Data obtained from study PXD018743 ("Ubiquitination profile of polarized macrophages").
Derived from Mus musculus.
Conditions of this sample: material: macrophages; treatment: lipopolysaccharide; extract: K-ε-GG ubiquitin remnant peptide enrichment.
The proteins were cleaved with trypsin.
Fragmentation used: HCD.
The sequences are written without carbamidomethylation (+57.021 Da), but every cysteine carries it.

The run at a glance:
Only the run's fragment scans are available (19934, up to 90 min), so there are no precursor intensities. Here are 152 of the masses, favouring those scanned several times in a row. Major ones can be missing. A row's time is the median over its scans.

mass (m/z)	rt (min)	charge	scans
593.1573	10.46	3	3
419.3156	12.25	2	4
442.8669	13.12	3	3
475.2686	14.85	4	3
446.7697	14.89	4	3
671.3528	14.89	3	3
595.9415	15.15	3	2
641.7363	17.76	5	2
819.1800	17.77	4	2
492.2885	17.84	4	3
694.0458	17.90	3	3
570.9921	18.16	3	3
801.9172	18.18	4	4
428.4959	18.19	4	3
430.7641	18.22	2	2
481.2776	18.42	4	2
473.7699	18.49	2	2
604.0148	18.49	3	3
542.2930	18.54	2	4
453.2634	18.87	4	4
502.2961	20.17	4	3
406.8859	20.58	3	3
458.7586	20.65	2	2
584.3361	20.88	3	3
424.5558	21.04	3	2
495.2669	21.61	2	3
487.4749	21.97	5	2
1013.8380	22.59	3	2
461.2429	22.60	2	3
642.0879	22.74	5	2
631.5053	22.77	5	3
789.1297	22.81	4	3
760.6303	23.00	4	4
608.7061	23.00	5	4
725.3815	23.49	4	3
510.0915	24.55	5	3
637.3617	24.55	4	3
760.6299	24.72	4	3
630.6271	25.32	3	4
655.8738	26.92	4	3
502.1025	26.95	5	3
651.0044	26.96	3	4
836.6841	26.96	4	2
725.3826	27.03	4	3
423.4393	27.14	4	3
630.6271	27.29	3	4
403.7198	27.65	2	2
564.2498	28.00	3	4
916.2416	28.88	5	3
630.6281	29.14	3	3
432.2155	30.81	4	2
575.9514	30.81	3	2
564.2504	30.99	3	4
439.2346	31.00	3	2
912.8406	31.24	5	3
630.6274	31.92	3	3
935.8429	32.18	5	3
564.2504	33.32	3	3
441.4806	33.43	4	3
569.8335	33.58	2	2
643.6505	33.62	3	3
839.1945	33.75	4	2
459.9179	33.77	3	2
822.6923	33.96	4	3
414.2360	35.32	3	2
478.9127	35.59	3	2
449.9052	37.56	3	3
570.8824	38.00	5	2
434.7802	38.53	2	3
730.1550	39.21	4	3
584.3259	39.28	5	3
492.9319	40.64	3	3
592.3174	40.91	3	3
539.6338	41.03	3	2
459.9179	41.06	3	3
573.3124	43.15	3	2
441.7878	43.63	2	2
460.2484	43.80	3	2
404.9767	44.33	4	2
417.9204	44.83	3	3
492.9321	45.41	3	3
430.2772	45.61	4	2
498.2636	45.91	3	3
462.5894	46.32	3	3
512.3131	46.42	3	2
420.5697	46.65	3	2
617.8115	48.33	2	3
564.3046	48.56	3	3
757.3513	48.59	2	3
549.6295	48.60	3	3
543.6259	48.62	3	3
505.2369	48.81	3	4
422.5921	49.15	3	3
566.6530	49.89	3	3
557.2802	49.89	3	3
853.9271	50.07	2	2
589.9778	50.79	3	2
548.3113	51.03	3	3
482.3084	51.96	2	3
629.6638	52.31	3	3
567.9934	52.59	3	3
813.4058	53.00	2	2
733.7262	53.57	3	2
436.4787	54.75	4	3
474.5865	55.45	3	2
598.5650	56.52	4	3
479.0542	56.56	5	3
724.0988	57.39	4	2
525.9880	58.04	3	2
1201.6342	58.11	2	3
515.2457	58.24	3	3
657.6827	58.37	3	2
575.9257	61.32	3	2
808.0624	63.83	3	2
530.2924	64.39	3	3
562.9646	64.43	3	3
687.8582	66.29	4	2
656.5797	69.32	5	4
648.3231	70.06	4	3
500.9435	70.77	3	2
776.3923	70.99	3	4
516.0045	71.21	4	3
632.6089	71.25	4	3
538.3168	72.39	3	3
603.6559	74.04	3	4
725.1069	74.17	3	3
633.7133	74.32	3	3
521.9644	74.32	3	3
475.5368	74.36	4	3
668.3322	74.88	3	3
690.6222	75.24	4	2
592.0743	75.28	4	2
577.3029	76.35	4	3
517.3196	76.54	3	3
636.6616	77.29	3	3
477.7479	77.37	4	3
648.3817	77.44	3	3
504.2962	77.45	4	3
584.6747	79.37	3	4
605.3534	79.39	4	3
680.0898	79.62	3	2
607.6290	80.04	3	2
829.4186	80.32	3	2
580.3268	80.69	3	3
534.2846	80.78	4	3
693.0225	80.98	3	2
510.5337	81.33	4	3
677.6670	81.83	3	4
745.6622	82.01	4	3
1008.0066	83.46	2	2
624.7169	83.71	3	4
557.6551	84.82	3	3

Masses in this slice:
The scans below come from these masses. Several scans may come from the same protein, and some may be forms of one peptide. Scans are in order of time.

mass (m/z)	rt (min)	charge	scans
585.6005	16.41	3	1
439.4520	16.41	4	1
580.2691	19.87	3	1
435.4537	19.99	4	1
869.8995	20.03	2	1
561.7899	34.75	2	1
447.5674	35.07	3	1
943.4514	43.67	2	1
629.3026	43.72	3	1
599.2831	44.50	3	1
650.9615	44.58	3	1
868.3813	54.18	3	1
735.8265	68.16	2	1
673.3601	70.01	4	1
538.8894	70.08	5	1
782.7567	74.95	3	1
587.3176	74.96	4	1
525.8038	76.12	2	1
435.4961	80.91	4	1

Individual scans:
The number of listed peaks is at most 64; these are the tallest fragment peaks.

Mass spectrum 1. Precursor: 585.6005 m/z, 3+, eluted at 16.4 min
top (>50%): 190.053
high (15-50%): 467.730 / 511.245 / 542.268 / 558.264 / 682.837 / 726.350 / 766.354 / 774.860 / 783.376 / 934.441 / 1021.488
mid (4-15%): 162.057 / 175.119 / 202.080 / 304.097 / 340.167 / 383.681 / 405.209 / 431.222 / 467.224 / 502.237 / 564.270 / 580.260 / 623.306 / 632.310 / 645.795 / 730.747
Shortlist:
#1 (ac)-M(ox)NSTK(gg)SPASHHTER, 0.99
Protein: C-type lectin domain family 4 member E (Clec4e, Q9R0Q8)
Explained peaks:
* 175.119 = y1+
* 405.209 = y3+
* 542.268 = y4+
* 340.167 = y5++
* 766.354 = y6+
* 383.681 = y6++
* 934.441 = y8+
* 467.730 = y8++
* 1021.488 = y9+
* 511.245 = y9++
* 632.310 = y10++
* 682.837 = y11++
* 726.350 = y12++
* 783.376 = y13++
* 190.053 = b1+
* 304.097 = b2+
* 502.237 = y9-H2O++
* 623.306 = y10-H2O++
* 774.860 = y13-NH3++
* 162.057 = a1+
* 564.270 = parent-CH4SO+++
* 202.080 = int(NS)
* 431.222 = int(STK(gg))

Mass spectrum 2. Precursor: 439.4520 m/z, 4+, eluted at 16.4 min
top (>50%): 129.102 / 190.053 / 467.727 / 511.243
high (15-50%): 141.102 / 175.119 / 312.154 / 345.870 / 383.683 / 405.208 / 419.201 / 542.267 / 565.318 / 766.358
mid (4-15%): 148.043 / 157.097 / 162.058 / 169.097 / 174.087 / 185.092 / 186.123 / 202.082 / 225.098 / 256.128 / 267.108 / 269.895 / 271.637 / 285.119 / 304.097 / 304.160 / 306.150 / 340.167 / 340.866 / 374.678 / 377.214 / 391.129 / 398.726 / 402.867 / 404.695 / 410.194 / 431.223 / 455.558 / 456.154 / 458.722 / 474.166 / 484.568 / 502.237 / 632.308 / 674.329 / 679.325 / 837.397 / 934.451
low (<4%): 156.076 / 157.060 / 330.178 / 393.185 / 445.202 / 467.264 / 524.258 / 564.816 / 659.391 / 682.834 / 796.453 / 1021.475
The same neutral mass as scan 1, at another charge and at about the same time. Recurring here: that scan's y6+, y6++, y8+, y8++, y9+, y9++, y10++ and y11++.
Shortlist:
#1 (ac)-M(ox)NSTK(gg)SPASHHTER, 0.99
Protein: C-type lectin domain family 4 member E (Clec4e, Q9R0Q8)
Explained peaks:
* 175.119 = y1+
* 304.160 = y2+
* 405.208 = y3+
* 542.267 = y4+
* 271.637 = y4++
* 679.325 = y5+
* 340.167 = y5++
* 766.358 = y6+
* 383.683 = y6++
* 837.397 = y7+
* 419.201 = y7++
* 934.451 = y8+
* 467.727 = y8++
* 312.154 = y8+++
* 1021.475 = y9+
* 511.243 = y9++
* 632.308 = y10++
* 682.834 = y11++
* 455.558 = y11+++
* 484.568 = y12+++
* 190.053 = b1+
* 304.097 = b2+
* 391.129 = b3+
* 524.258 = y4-H2O+
* 374.678 = y6-H2O++
* 410.194 = y7-H2O++
* 458.722 = y8-H2O++
* 502.237 = y9-H2O++
* 674.329 = y11-NH3++
* 474.166 = b4-H2O+
* 162.058 = a1+
* 141.102 = int(PA-CO)
* 157.097 = int(SP-CO)
* 169.097 = int(PA)
* 174.087 = int(NS-CO)
* 185.092 = int(SP)
* 202.082 = int(NS)
* 225.098 = int(SH)
* 256.128 = int(SPA)
* 330.178 = int(K(gg)S)
* 393.185 = int(PASH)
* 431.223 = int(STK(gg))

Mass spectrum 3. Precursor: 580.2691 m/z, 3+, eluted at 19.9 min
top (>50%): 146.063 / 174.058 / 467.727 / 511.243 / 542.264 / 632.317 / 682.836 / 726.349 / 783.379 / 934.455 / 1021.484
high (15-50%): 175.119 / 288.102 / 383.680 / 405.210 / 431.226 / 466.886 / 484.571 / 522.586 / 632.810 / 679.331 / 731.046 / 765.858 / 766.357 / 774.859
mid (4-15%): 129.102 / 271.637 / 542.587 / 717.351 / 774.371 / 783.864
Against scan 2, this peptide measures about 15.99 Da lighter. The peaks in common include that scan's y6++, y8+, y8++, y9+, y9++, y10++, y11++ and y12+++. Moved by the same mass: that scan's b1+ to 174.058, b2+ to 288.102.
Shortlist:
#1 (ac)-MNSTK(gg)SPASHHTER, 0.99
Protein: C-type lectin domain family 4 member E (Clec4e, Q9R0Q8)
Explained peaks:
* 175.119 = y1+
* 405.210 = y3+
* 542.264 = y4+
* 271.637 = y4++
* 679.331 = y5+
* 766.357 = y6+
* 383.680 = y6++
* 934.455 = y8+
* 467.727 = y8++
* 1021.484 = y9+
* 511.243 = y9++
* 632.317 = y10++
* 682.836 = y11++
* 726.349 = y12++
* 484.571 = y12+++
* 783.379 = y13++
* 522.586 = y13+++
* 174.058 = b1+
* 288.102 = b2+
* 717.351 = y12-H2O++
* 774.371 = y13-H2O++
* 774.859 = y13-NH3++
* 146.063 = a1+
* 431.226 = int(STK(gg))

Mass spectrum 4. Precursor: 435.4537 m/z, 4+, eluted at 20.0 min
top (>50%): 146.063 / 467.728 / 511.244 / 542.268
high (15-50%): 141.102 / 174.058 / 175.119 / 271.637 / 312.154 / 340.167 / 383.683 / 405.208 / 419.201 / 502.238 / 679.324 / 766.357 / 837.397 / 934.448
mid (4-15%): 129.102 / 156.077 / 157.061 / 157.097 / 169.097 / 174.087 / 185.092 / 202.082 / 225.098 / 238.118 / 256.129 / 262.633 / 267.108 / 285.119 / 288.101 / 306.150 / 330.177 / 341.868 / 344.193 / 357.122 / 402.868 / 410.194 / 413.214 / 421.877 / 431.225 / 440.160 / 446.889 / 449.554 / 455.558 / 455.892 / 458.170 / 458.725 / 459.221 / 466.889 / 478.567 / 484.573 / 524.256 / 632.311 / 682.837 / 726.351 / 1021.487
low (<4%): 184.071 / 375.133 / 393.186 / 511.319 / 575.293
Same neutral mass as scan 3, in a different charge state and at about the same time. Shared peaks include that scan's y8+, y8++, y9+, y9++, y10++, y11++, y12++ and y12+++.
Shortlist:
#1 (ac)-MNSTK(gg)SPASHHTER, 0.99
Protein: C-type lectin domain family 4 member E (Clec4e, Q9R0Q8)
Explained peaks:
* 175.119 = y1+
* 405.208 = y3+
* 542.268 = y4+
* 271.637 = y4++
* 679.324 = y5+
* 340.167 = y5++
* 766.357 = y6+
* 383.683 = y6++
* 837.397 = y7+
* 419.201 = y7++
* 934.448 = y8+
* 467.728 = y8++
* 312.154 = y8+++
* 1021.487 = y9+
* 511.244 = y9++
* 632.311 = y10++
* 421.877 = y10+++
* 682.837 = y11++
* 455.558 = y11+++
* 726.351 = y12++
* 484.573 = y12+++
* 174.058 = b1+
* 288.101 = b2+
* 375.133 = b3+
* 524.256 = y4-H2O+
* 262.633 = y4-H2O++
* 410.194 = y7-H2O++
* 458.725 = y8-H2O++
* 502.238 = y9-H2O++
* 357.122 = b3-H2O+
* 458.170 = b4-H2O+
* 146.063 = a1+
* 141.102 = int(PA-CO)
* 157.097 = int(SP-CO)
* 169.097 = int(PA)
* 174.087 = int(NS-CO)
* 184.071 = int(NS-H2O)
* 185.092 = int(SP)
* 202.082 = int(NS)
* 225.098 = int(SH)
* 238.118 = int(SPA-H2O)
* 256.129 = int(SPA)
* 330.177 = int(K(gg)S)
* 344.193 = int(TK(gg))
* 393.186 = int(PASH)
* 413.214 = int(STK(gg)-H2O)
* 431.225 = int(STK(gg))

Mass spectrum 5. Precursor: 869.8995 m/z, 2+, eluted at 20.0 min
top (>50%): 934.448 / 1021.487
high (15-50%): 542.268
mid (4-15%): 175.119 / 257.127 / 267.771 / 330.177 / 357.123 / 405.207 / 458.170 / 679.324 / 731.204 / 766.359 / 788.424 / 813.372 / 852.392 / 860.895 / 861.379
The same neutral mass as scan 3, at another charge and at about the same time. The peaks in common include that scan's y1+, y3+, y4+, y5+, y6+, y8+ and y9+.
Shortlist:
#1 (ac)-MNSTK(gg)SPASHHTER, 0.99
Protein: C-type lectin domain family 4 member E (Clec4e, Q9R0Q8)
Explained peaks:
* 175.119 = y1+
* 405.207 = y3+
* 542.268 = y4+
* 679.324 = y5+
* 766.359 = y6+
* 934.448 = y8+
* 1021.487 = y9+
* 357.123 = b3-H2O+
* 458.170 = b4-H2O+
* 860.895 = parent-H2O++
* 861.379 = parent-NH3++
* 330.177 = int(K(gg)S)

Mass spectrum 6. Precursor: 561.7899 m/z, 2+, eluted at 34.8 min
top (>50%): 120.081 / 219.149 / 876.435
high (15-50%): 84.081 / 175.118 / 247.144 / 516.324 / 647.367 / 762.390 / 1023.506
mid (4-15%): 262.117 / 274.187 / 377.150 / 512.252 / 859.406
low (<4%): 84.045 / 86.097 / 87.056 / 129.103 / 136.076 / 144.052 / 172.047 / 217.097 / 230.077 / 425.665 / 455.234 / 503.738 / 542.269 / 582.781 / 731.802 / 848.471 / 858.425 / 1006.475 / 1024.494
Shortlist:
#1 VFNDMK(gg)VR, 0.99
Protein: Cofilin-1 (Cfl1, P18760) (or a close relative)
Explained peaks:
* 175.118 = y1+
* 274.187 = y2+
* 516.324 = y3+
* 647.367 = y4+
* 762.390 = y5+
* 876.435 = y6+
* 1023.506 = y7+
* 512.252 = y7++
* 247.144 = b2+
* 858.425 = y6-H2O+
* 859.406 = y6-NH3+
* 1006.475 = y7-NH3+
* 503.738 = y7-NH3++
* 219.149 = a2+
* 230.077 = int(ND)
* 262.117 = int(FN)
* 87.056 = Imm-N
* 120.081 = Imm-F

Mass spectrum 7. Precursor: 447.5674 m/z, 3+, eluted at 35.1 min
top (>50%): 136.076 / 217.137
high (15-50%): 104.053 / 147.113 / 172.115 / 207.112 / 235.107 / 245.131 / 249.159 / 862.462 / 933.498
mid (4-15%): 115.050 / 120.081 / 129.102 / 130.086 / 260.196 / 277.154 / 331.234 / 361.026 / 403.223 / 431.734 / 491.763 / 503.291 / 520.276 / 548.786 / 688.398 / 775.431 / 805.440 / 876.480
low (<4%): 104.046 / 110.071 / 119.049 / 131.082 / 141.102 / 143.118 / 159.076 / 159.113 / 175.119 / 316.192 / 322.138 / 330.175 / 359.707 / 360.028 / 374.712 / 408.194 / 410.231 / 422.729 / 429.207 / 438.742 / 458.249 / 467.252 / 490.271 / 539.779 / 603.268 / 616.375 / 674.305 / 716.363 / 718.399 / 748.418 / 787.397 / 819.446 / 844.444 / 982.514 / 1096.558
Shortlist:
#1 MIYASSK(gg)DAIK, 0.99
Protein: Cofilin-1 (Cfl1, P18760) (or a close relative)
Explained peaks:
* 147.113 = y1+
* 260.196 = y2+
* 331.234 = y3+
* 688.398 = y5+
* 775.431 = y6+
* 862.462 = y7+
* 431.734 = y7++
* 933.498 = y8+
* 467.252 = y8++
* 1096.558 = y9+
* 548.786 = y9++
* 245.131 = b2+
* 408.194 = b3+
* 129.102 = y1-H2O+
* 130.086 = y1-NH3+
* 844.444 = y7-H2O+
* 422.729 = y7-H2O++
* 458.249 = y8-H2O++
* 539.779 = y9-H2O++
* 217.137 = a2+
* 131.082 = int(AS-CO)
* 159.076 = int(AS)
* 207.112 = int(YA-CO)
* 235.107 = int(YA)
* 249.159 = int(IY-CO)
* 277.154 = int(IY)
* 322.138 = int(YAS)
* 330.175 = int(SK(gg))
* 429.207 = int(K(gg)DA)
* 104.053 = Imm-M
* 136.076 = Imm-Y

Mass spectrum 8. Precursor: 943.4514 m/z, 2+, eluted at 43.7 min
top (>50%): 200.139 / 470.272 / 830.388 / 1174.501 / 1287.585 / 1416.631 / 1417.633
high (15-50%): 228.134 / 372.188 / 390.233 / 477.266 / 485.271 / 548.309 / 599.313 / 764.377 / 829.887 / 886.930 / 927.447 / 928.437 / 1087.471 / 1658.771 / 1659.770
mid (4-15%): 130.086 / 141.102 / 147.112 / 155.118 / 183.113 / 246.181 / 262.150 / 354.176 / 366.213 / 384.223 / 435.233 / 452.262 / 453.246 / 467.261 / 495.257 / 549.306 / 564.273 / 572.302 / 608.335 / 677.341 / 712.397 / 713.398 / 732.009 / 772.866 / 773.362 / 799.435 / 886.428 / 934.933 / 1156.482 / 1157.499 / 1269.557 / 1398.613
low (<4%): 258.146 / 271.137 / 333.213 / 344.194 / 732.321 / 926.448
Shortlist:
#1 NIK(gg)ELSCYSEASGSVK, 0.99
Protein: C-type lectin domain family 4 member E (Clec4e, Q9R0Q8)
Explained peaks:
* 147.112 = y1+
* 246.181 = y2+
* 333.213 = y3+
* 390.233 = y4+
* 477.266 = y5+
* 548.309 = y6+
* 677.341 = y7+
* 764.377 = y8+
* 927.447 = y9+
* 1087.471 = y10+
* 1174.501 = y11+
* 1287.585 = y12+
* 1416.631 = y13+
* 1658.771 = y14+
* 829.887 = y14++
* 886.428 = y15++
* 228.134 = b2+
* 470.272 = b3+
* 599.313 = b4+
* 712.397 = b5+
* 799.435 = b6+
* 130.086 = y1-NH3+
* 1156.482 = y11-H2O+
* 1398.613 = y13-H2O+
* 452.262 = b3-H2O+
* 453.246 = b3-NH3+
* 200.139 = a2+
* 934.933 = parent-NH3++
* 344.194 = int(K(gg)E-CO)
* 354.176 = int(K(gg)E-H2O)
* 372.188 = int(K(gg)E)
* 467.261 = int(IK(gg)E-H2O)
* 485.271 = int(IK(gg)E)
* 572.302 = int(K(gg)ELS)
* 830.388 = y14++ iso1
* 1417.633 = y13+ iso1
* 1659.770 = y14+ iso1

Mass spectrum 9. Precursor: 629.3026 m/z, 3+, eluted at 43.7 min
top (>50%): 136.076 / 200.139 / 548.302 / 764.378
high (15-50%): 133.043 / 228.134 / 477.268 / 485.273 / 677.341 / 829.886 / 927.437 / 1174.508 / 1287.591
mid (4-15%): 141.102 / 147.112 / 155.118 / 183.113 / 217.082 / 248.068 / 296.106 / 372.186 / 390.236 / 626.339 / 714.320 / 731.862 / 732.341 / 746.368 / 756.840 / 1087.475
The same neutral mass as scan 8, in a different charge state and at about the same time. Shared peaks include scan 8's y6+, y7+, y8+, y9+, y10+, y11+, y12+ and y14++.
Shortlist:
#1 NIK(gg)ELSCYSEASGSVK, 0.99
Protein: C-type lectin domain family 4 member E (Clec4e, Q9R0Q8)
Explained peaks:
* 147.112 = y1+
* 390.236 = y4+
* 477.268 = y5+
* 548.302 = y6+
* 677.341 = y7+
* 764.378 = y8+
* 927.437 = y9+
* 1087.475 = y10+
* 1174.508 = y11+
* 1287.591 = y12+
* 829.886 = y14++
* 228.134 = b2+
* 746.368 = y8-H2O+
* 200.139 = a2+
* 217.082 = int(SE)
* 248.068 = int(SC)
* 372.186 = int(K(gg)E)
* 485.273 = int(IK(gg)E)
* 133.043 = Imm-C(cam)
* 136.076 = Imm-Y

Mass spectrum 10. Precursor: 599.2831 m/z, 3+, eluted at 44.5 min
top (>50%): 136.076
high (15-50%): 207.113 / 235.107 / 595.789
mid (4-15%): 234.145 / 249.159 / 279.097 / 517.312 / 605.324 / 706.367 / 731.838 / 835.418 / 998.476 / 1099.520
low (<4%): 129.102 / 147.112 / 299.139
Shortlist:
#1 YALYDATYETK(gg)ESK, 0.99
Protein: Cofilin-1 (Cfl1, P18760) (or a close relative)
Explained peaks:
* 147.112 = y1+
* 234.145 = y2+
* 605.324 = y4+
* 706.367 = y5+
* 835.418 = y6+
* 998.476 = y7+
* 1099.520 = y8+
* 235.107 = b2+
* 129.102 = y1-H2O+
* 207.113 = a2+
* 279.097 = int(YD)
* 136.076 = Imm-Y

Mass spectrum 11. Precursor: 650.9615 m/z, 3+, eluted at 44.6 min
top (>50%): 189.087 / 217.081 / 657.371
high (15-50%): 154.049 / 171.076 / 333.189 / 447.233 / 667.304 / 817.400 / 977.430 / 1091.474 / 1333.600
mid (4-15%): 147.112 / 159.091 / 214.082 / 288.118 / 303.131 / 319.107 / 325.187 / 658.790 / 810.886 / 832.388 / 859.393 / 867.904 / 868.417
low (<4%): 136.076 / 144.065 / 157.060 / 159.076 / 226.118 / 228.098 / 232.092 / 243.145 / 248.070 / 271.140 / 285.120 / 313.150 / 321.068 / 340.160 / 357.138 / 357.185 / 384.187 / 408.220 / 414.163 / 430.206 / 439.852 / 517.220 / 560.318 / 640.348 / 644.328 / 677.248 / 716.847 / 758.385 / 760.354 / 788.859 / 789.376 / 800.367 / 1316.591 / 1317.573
Shortlist:
#1 SEASGSVK(gg)NCCPLNWK, 0.99
Protein: C-type lectin domain family 4 member E (Clec4e, Q9R0Q8)
Explained peaks:
* 147.112 = y1+
* 333.189 = y2+
* 447.233 = y3+
* 560.318 = y4+
* 657.371 = y5+
* 817.400 = y6+
* 977.430 = y7+
* 1091.474 = y8+
* 1333.600 = y9+
* 667.304 = y9++
* 716.847 = y10++
* 760.354 = y11++
* 788.859 = y12++
* 832.388 = y13++
* 867.904 = y14++
* 217.081 = b2+
* 288.118 = b3+
* 430.206 = y3-NH3+
* 640.348 = y5-NH3+
* 800.367 = y6-NH3+
* 1316.591 = y9-NH3+
* 658.790 = y9-NH3++
* 859.393 = y14-NH3++
* 357.138 = b4-H2O+
* 414.163 = b5-H2O+
* 189.087 = a2+
* 159.076 = int(AS)
* 214.082 = int(SGS-H2O)
* 232.092 = int(SGS)
* 303.131 = int(ASGS)
* 321.068 = int(CC)
* 325.187 = int(PLN)
* 357.185 = int(K(gg)N)
* 517.220 = int(K(gg)NC)
* 677.248 = int(K(gg)NCC)
* 159.091 = Imm-W

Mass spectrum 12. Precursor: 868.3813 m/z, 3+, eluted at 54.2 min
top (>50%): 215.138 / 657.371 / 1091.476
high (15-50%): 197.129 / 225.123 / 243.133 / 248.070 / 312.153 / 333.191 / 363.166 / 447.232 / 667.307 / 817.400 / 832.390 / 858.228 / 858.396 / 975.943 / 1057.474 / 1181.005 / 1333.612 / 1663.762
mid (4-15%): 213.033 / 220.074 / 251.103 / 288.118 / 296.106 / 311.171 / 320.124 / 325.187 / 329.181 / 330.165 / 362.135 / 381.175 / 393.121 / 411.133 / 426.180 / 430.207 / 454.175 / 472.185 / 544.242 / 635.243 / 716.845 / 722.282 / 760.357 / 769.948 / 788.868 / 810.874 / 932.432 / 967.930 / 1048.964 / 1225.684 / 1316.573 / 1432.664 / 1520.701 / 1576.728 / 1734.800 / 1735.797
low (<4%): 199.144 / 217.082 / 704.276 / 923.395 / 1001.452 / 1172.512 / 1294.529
Against scan 11, the neutral mass is about 652.26 Da heavier. Recurring here: scan 11's y6+, y8+, y9+, y9++, y10++, y11++, y12++ and y13++.
Shortlist:
#1 ELSCYSEASGSVK(gg)NCCPLNWK, 0.99
Protein: C-type lectin domain family 4 member E (Clec4e, Q9R0Q8)
Explained peaks:
* 333.191 = y2+
* 447.232 = y3+
* 657.371 = y5+
* 817.400 = y6+
* 1091.476 = y8+
* 1333.612 = y9+
* 667.307 = y9++
* 1432.664 = y10+
* 716.845 = y10++
* 760.357 = y11++
* 1576.728 = y12+
* 788.868 = y12++
* 1663.762 = y13+
* 832.390 = y13++
* 1734.800 = y14+
* 932.432 = y15++
* 975.943 = y16++
* 1057.474 = y17++
* 1181.005 = y19++
* 243.133 = b2+
* 330.165 = b3+
* 430.207 = y3-NH3+
* 1316.573 = y9-NH3+
* 1048.964 = y17-NH3++
* 225.123 = b2-H2O+
* 312.153 = b3-H2O+
* 472.185 = b4-H2O+
* 635.243 = b5-H2O+
* 722.282 = b6-H2O+
* 215.138 = a2+
* 217.082 = int(SE)
* 220.074 = int(SC-CO)
* 248.070 = int(SC)
* 251.103 = int(YS)
* 288.118 = int(SEA)
* 325.187 = int(PLN)
* 393.121 = int(SCY-H2O)
* 411.133 = int(SCY)
* 1735.797 = y14+ iso1

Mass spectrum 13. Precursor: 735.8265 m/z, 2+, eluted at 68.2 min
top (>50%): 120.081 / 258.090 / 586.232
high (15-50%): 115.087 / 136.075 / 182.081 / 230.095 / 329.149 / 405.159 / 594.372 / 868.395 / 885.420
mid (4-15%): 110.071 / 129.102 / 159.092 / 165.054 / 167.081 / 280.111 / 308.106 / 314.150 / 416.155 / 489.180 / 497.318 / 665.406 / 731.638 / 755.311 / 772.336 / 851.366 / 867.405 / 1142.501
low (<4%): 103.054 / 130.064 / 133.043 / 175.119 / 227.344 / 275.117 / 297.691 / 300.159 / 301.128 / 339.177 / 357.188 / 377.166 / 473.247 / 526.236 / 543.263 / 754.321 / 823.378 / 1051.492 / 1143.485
Shortlist:
#1 K(gg)NWNDIPCFY, 0.99
Protein: C-type lectin domain family 4 member E (Clec4e, Q9R0Q8)
Explained peaks:
* 182.081 = y1+
* 329.149 = y2+
* 489.180 = y3+
* 586.232 = y4+
* 357.188 = b2+
* 543.263 = b3+
* 772.336 = b5+
* 885.420 = b6+
* 1142.501 = b8+
* 339.177 = b2-H2O+
* 526.236 = b3-NH3+
* 754.321 = b5-H2O+
* 755.311 = b5-NH3+
* 867.405 = b6-H2O+
* 868.395 = b6-NH3+
* 230.095 = int(PC-CO)
* 258.090 = int(PC)
* 280.111 = int(CF-CO)
* 301.128 = int(NW)
* 308.106 = int(CF)
* 405.159 = int(PCF)
* 416.155 = int(WND)
* 120.081 = Imm-F
* 133.043 = Imm-C(cam)
* 136.075 = Imm-Y
* 159.092 = Imm-W

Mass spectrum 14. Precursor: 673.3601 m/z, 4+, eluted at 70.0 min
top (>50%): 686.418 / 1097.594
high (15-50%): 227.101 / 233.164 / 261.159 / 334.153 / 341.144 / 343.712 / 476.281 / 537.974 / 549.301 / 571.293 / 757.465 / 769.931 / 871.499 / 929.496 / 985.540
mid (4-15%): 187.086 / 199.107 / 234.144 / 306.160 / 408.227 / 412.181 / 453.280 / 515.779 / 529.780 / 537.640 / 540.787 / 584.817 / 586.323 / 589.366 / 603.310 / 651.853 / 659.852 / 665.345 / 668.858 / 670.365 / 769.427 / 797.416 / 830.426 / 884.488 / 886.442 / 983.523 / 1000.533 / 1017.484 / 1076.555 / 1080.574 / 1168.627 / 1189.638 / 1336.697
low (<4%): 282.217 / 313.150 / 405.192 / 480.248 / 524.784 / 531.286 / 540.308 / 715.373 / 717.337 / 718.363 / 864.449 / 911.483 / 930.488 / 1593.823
Shortlist:
#1 ESKKEDLVFIFWAPENAPLK(gg)SK, 0.99
Protein: Cofilin-1 (Cfl1, P18760)
Explained peaks:
* 234.144 = y2+
* 476.281 = y3+
* 589.366 = y4+
* 686.418 = y5+
* 343.712 = y5++
* 757.465 = y6+
* 871.499 = y7+
* 1000.533 = y8+
* 1097.594 = y9+
* 549.301 = y9++
* 1168.627 = y10+
* 584.817 = y10++
* 717.337 = b6+
* 830.426 = b7+
* 929.496 = b8+
* 1076.555 = b9+
* 1189.638 = b10+
* 1336.697 = b11+
* 668.858 = b11++
* 1593.823 = b13+
* 797.416 = b13++
* 983.523 = y8-NH3+
* 1080.574 = y9-NH3+
* 540.787 = y9-NH3++
* 911.483 = b8-H2O+
* 529.780 = b9-H2O++
* 586.323 = b10-H2O++
* 659.852 = b11-H2O++
* 199.107 = int(PE-CO)
* 227.101 = int(PE)
* 233.164 = int(FI-CO)
* 261.159 = int(FI)
* 306.160 = int(FW-CO)
* 334.153 = int(FW)
* 341.144 = int(PEN)
* 405.192 = int(FWA)
* 408.227 = int(FIF)
* 412.181 = int(APEN)
* 453.280 = int(PLK(gg))
* 540.308 = int(PLK(gg)S)

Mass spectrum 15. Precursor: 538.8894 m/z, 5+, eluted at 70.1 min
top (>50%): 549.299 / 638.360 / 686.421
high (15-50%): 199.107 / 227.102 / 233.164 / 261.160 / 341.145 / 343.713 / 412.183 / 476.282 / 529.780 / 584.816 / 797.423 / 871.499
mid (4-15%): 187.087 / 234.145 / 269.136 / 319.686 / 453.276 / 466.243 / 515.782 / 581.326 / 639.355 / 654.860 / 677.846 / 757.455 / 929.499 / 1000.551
The same neutral mass as scan 14, at another charge and at about the same time. Recurring here: that scan's y3+, y5+, y5++, y6+, y7+, y8+, y9++ and y10++.
Shortlist:
#1 ESKKEDLVFIFWAPENAPLK(gg)SK, 0.90
Protein: Cofilin-1 (Cfl1, P18760)
Explained peaks:
* 234.145 = y2+
* 476.282 = y3+
* 686.421 = y5+
* 343.713 = y5++
* 757.455 = y6+
* 871.499 = y7+
* 1000.551 = y8+
* 549.299 = y9++
* 584.816 = y10++
* 929.499 = b8+
* 797.423 = b13++
* 529.780 = b9-H2O++
* 199.107 = int(PE-CO)
* 227.102 = int(PE)
* 233.164 = int(FI-CO)
* 261.160 = int(FI)
* 341.145 = int(PEN)
* 412.183 = int(APEN)

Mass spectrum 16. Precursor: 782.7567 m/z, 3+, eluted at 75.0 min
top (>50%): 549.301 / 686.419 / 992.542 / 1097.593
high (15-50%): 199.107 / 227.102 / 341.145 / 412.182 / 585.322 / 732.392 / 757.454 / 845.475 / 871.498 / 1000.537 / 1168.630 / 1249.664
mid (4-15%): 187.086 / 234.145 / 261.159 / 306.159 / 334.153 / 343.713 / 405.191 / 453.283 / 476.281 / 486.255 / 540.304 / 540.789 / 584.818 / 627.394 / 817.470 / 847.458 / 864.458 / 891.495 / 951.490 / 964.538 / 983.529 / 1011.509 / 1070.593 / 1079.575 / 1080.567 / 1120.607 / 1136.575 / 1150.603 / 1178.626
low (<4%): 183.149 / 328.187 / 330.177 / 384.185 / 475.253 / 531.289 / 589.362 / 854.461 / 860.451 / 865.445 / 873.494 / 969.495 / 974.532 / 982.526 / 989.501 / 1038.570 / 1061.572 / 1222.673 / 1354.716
Relative to scan 15, this peptide measures about 344.16 Da lighter. Shared peaks include that scan's y3+, y5+, y5++, y6+, y7+, y8+, y9++ and y10++. Shifted by that mass: scan 15's b8+ to 585.322 (b5+ here).
Shortlist:
#1 KEDLVFIFWAPENAPLK(gg)SK, 0.98
Protein: Cofilin-1 (Cfl1, P18760)
Explained peaks:
* 234.145 = y2+
* 476.281 = y3+
* 589.362 = y4+
* 686.419 = y5+
* 343.713 = y5++
* 757.454 = y6+
* 871.498 = y7+
* 1000.537 = y8+
* 1097.593 = y9+
* 549.301 = y9++
* 1168.630 = y10+
* 584.818 = y10++
* 1354.716 = y11+
* 187.086 = b3++
* 486.255 = b4+
* 585.322 = b5+
* 732.392 = b6+
* 845.475 = b7+
* 992.542 = b8+
* 1178.626 = b9+
* 1249.664 = b10+
* 982.526 = y8-H2O+
* 1079.575 = y9-H2O+
* 1080.567 = y9-NH3+
* 540.789 = y9-NH3++
* 974.532 = b8-H2O+
* 199.107 = int(PE-CO)
* 227.102 = int(PE)
* 261.159 = int(FI)
* 306.159 = int(FW-CO)
* 328.187 = int(DLV)
* 330.177 = int(K(gg)S)
* 334.153 = int(FW)
* 341.145 = int(PEN)
* 405.191 = int(FWA)
* 412.182 = int(APEN)
* 453.283 = int(PLK(gg))
* 475.253 = int(DLVF)

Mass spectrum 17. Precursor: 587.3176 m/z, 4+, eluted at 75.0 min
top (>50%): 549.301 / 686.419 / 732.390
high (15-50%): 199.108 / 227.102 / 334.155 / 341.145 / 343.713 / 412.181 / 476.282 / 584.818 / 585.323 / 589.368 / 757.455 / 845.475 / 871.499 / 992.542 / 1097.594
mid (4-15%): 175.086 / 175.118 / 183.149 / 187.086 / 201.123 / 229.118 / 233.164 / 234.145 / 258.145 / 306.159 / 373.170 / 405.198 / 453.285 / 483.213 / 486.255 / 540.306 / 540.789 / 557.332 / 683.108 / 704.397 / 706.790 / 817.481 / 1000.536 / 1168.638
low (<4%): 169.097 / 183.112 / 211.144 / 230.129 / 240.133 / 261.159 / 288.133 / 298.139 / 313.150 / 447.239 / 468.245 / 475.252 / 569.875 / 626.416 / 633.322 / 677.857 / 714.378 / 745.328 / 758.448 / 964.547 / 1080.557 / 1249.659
The same neutral mass as scan 16, in a different charge state and at about the same time. Recurring here: that scan's y5++, y6+, y7+, y8+, y9+, y9++, y10+ and y10++.
Shortlist:
#1 KEDLVFIFWAPENAPLK(gg)SK, 0.99
Protein: Cofilin-1 (Cfl1, P18760)
Explained peaks:
* 234.145 = y2+
* 476.282 = y3+
* 589.368 = y4+
* 686.419 = y5+
* 343.713 = y5++
* 757.455 = y6+
* 871.499 = y7+
* 1000.536 = y8+
* 1097.594 = y9+
* 549.301 = y9++
* 1168.638 = y10+
* 584.818 = y10++
* 677.857 = y11++
* 258.145 = b2+
* 373.170 = b3+
* 187.086 = b3++
* 486.255 = b4+
* 585.323 = b5+
* 732.390 = b6+
* 845.475 = b7+
* 992.542 = b8+
* 1249.659 = b10+
* 230.129 = y3-NH3++
* 1080.557 = y9-NH3+
* 540.789 = y9-NH3++
* 240.133 = b2-H2O+
* 468.245 = b4-H2O+
* 714.378 = b6-H2O+
* 557.332 = a5+
* 704.397 = a6+
* 817.481 = a7+
* 964.547 = a8+
* 169.097 = int(AP)
* 183.149 = int(PL-CO)
* 199.108 = int(PE-CO)
* 201.123 = int(DL-CO)
* 211.144 = int(PL)
* 227.102 = int(PE)
* 229.118 = int(DL)
* 233.164 = int(FI-CO)
* 261.159 = int(FI)
* 298.139 = int(APE)
* 306.159 = int(FW-CO)
* 334.155 = int(FW)
* 341.145 = int(PEN)
* 412.181 = int(APEN)
* 447.239 = int(IFW)
* 453.285 = int(PLK(gg))
* 475.252 = int(DLVF)

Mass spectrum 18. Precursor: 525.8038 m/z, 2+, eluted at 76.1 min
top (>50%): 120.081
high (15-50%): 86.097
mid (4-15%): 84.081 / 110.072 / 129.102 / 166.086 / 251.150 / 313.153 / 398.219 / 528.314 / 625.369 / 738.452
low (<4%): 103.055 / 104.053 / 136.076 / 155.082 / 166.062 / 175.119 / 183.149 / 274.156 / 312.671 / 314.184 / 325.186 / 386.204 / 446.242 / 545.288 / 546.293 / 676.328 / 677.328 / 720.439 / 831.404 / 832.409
Shortlist: unassigned

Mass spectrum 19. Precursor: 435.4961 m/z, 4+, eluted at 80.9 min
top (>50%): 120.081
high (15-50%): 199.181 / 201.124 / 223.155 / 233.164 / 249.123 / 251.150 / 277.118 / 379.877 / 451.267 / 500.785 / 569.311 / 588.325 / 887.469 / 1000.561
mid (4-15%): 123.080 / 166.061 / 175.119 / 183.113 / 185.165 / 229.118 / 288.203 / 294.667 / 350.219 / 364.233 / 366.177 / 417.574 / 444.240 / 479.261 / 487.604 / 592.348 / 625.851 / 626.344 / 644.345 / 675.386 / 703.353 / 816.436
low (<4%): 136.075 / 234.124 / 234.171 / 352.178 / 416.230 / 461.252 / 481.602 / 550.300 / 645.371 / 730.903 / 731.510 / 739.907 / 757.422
Shortlist:
#1 LFEVIHLALDHYLR, 0.99
Protein: URB2 ribosome biogenesis 2 homolog (S. cerevisiae) (Urb2, E9Q7L1)
Explained peaks:
* 175.119 = y1+
* 288.203 = y2+
* 451.267 = y3+
* 588.325 = y4+
* 294.667 = y4++
* 703.353 = y5+
* 352.178 = y5++
* 816.436 = y6+
* 887.469 = y7+
* 444.240 = y7++
* 1000.561 = y8+
* 500.785 = y8++
* 569.311 = y9++
* 379.877 = y9+++
* 625.851 = y10++
* 417.574 = y10+++
* 675.386 = y11++
* 739.907 = y12++
* 730.903 = y12-H2O++
* 233.164 = a2+
* 201.124 = int(EV-CO)
* 223.155 = int(IH-CO)
* 229.118 = int(EV)
* 249.123 = int(FE-CO)
* 251.150 = int(IH)
* 277.118 = int(FE)
* 350.219 = int(VIH)
* 364.233 = int(IHL)
* 366.177 = int(LDH)
* 479.261 = int(EVIH)
* 120.081 = Imm-F
* 136.075 = Imm-Y

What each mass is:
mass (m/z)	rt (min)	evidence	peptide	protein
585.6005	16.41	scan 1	(ac)-M(ox)NSTK(gg)SPASHHTER	Clec4e
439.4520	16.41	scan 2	(ac)-M(ox)NSTK(gg)SPASHHTER	Clec4e
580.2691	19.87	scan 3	(ac)-MNSTK(gg)SPASHHTER	Clec4e
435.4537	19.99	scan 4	(ac)-MNSTK(gg)SPASHHTER	Clec4e
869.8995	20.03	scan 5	(ac)-MNSTK(gg)SPASHHTER	Clec4e
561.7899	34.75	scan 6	VFNDMK(gg)VR	Cfl1 (or a close relative)
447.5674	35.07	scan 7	MIYASSK(gg)DAIK	Cfl1 (or a close relative)
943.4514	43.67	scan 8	NIK(gg)ELSCYSEASGSVK	Clec4e
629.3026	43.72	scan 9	NIK(gg)ELSCYSEASGSVK	Clec4e
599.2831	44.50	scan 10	YALYDATYETK(gg)ESK	Cfl1 (or a close relative)
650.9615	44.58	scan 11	SEASGSVK(gg)NCCPLNWK	Clec4e
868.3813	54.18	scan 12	ELSCYSEASGSVK(gg)NCCPLNWK	Clec4e
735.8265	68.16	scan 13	K(gg)NWNDIPCFY	Clec4e
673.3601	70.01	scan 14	ESKKEDLVFIFWAPENAPLK(gg)SK	Cfl1
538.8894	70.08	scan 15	ESKKEDLVFIFWAPENAPLK(gg)SK	Cfl1
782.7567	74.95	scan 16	KEDLVFIFWAPENAPLK(gg)SK	Cfl1
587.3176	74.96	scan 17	KEDLVFIFWAPENAPLK(gg)SK	Cfl1
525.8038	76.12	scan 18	not assigned	-
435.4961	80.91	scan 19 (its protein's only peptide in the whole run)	LFEVIHLALDHYLR	Urb2 (rests on one peptide)

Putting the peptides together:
- Scans 1, 2, 3, 4, 5, 8, 9, 11, 12 and 13: 5 peptides of C-type lectin domain family 4 member E (Clec4e, Q9R0Q8). These scans cover residues 1-14, 62-85 and 190-199 of its 214 residues.
- Scans 6, 7, 10, 14, 15, 16 and 17: 5 peptides of Cofilin-1 (Cfl1, P18760). These scans cover residues 14-21 and 82-125 of its 166 residues. 3 of the peptides could also come from a close relative.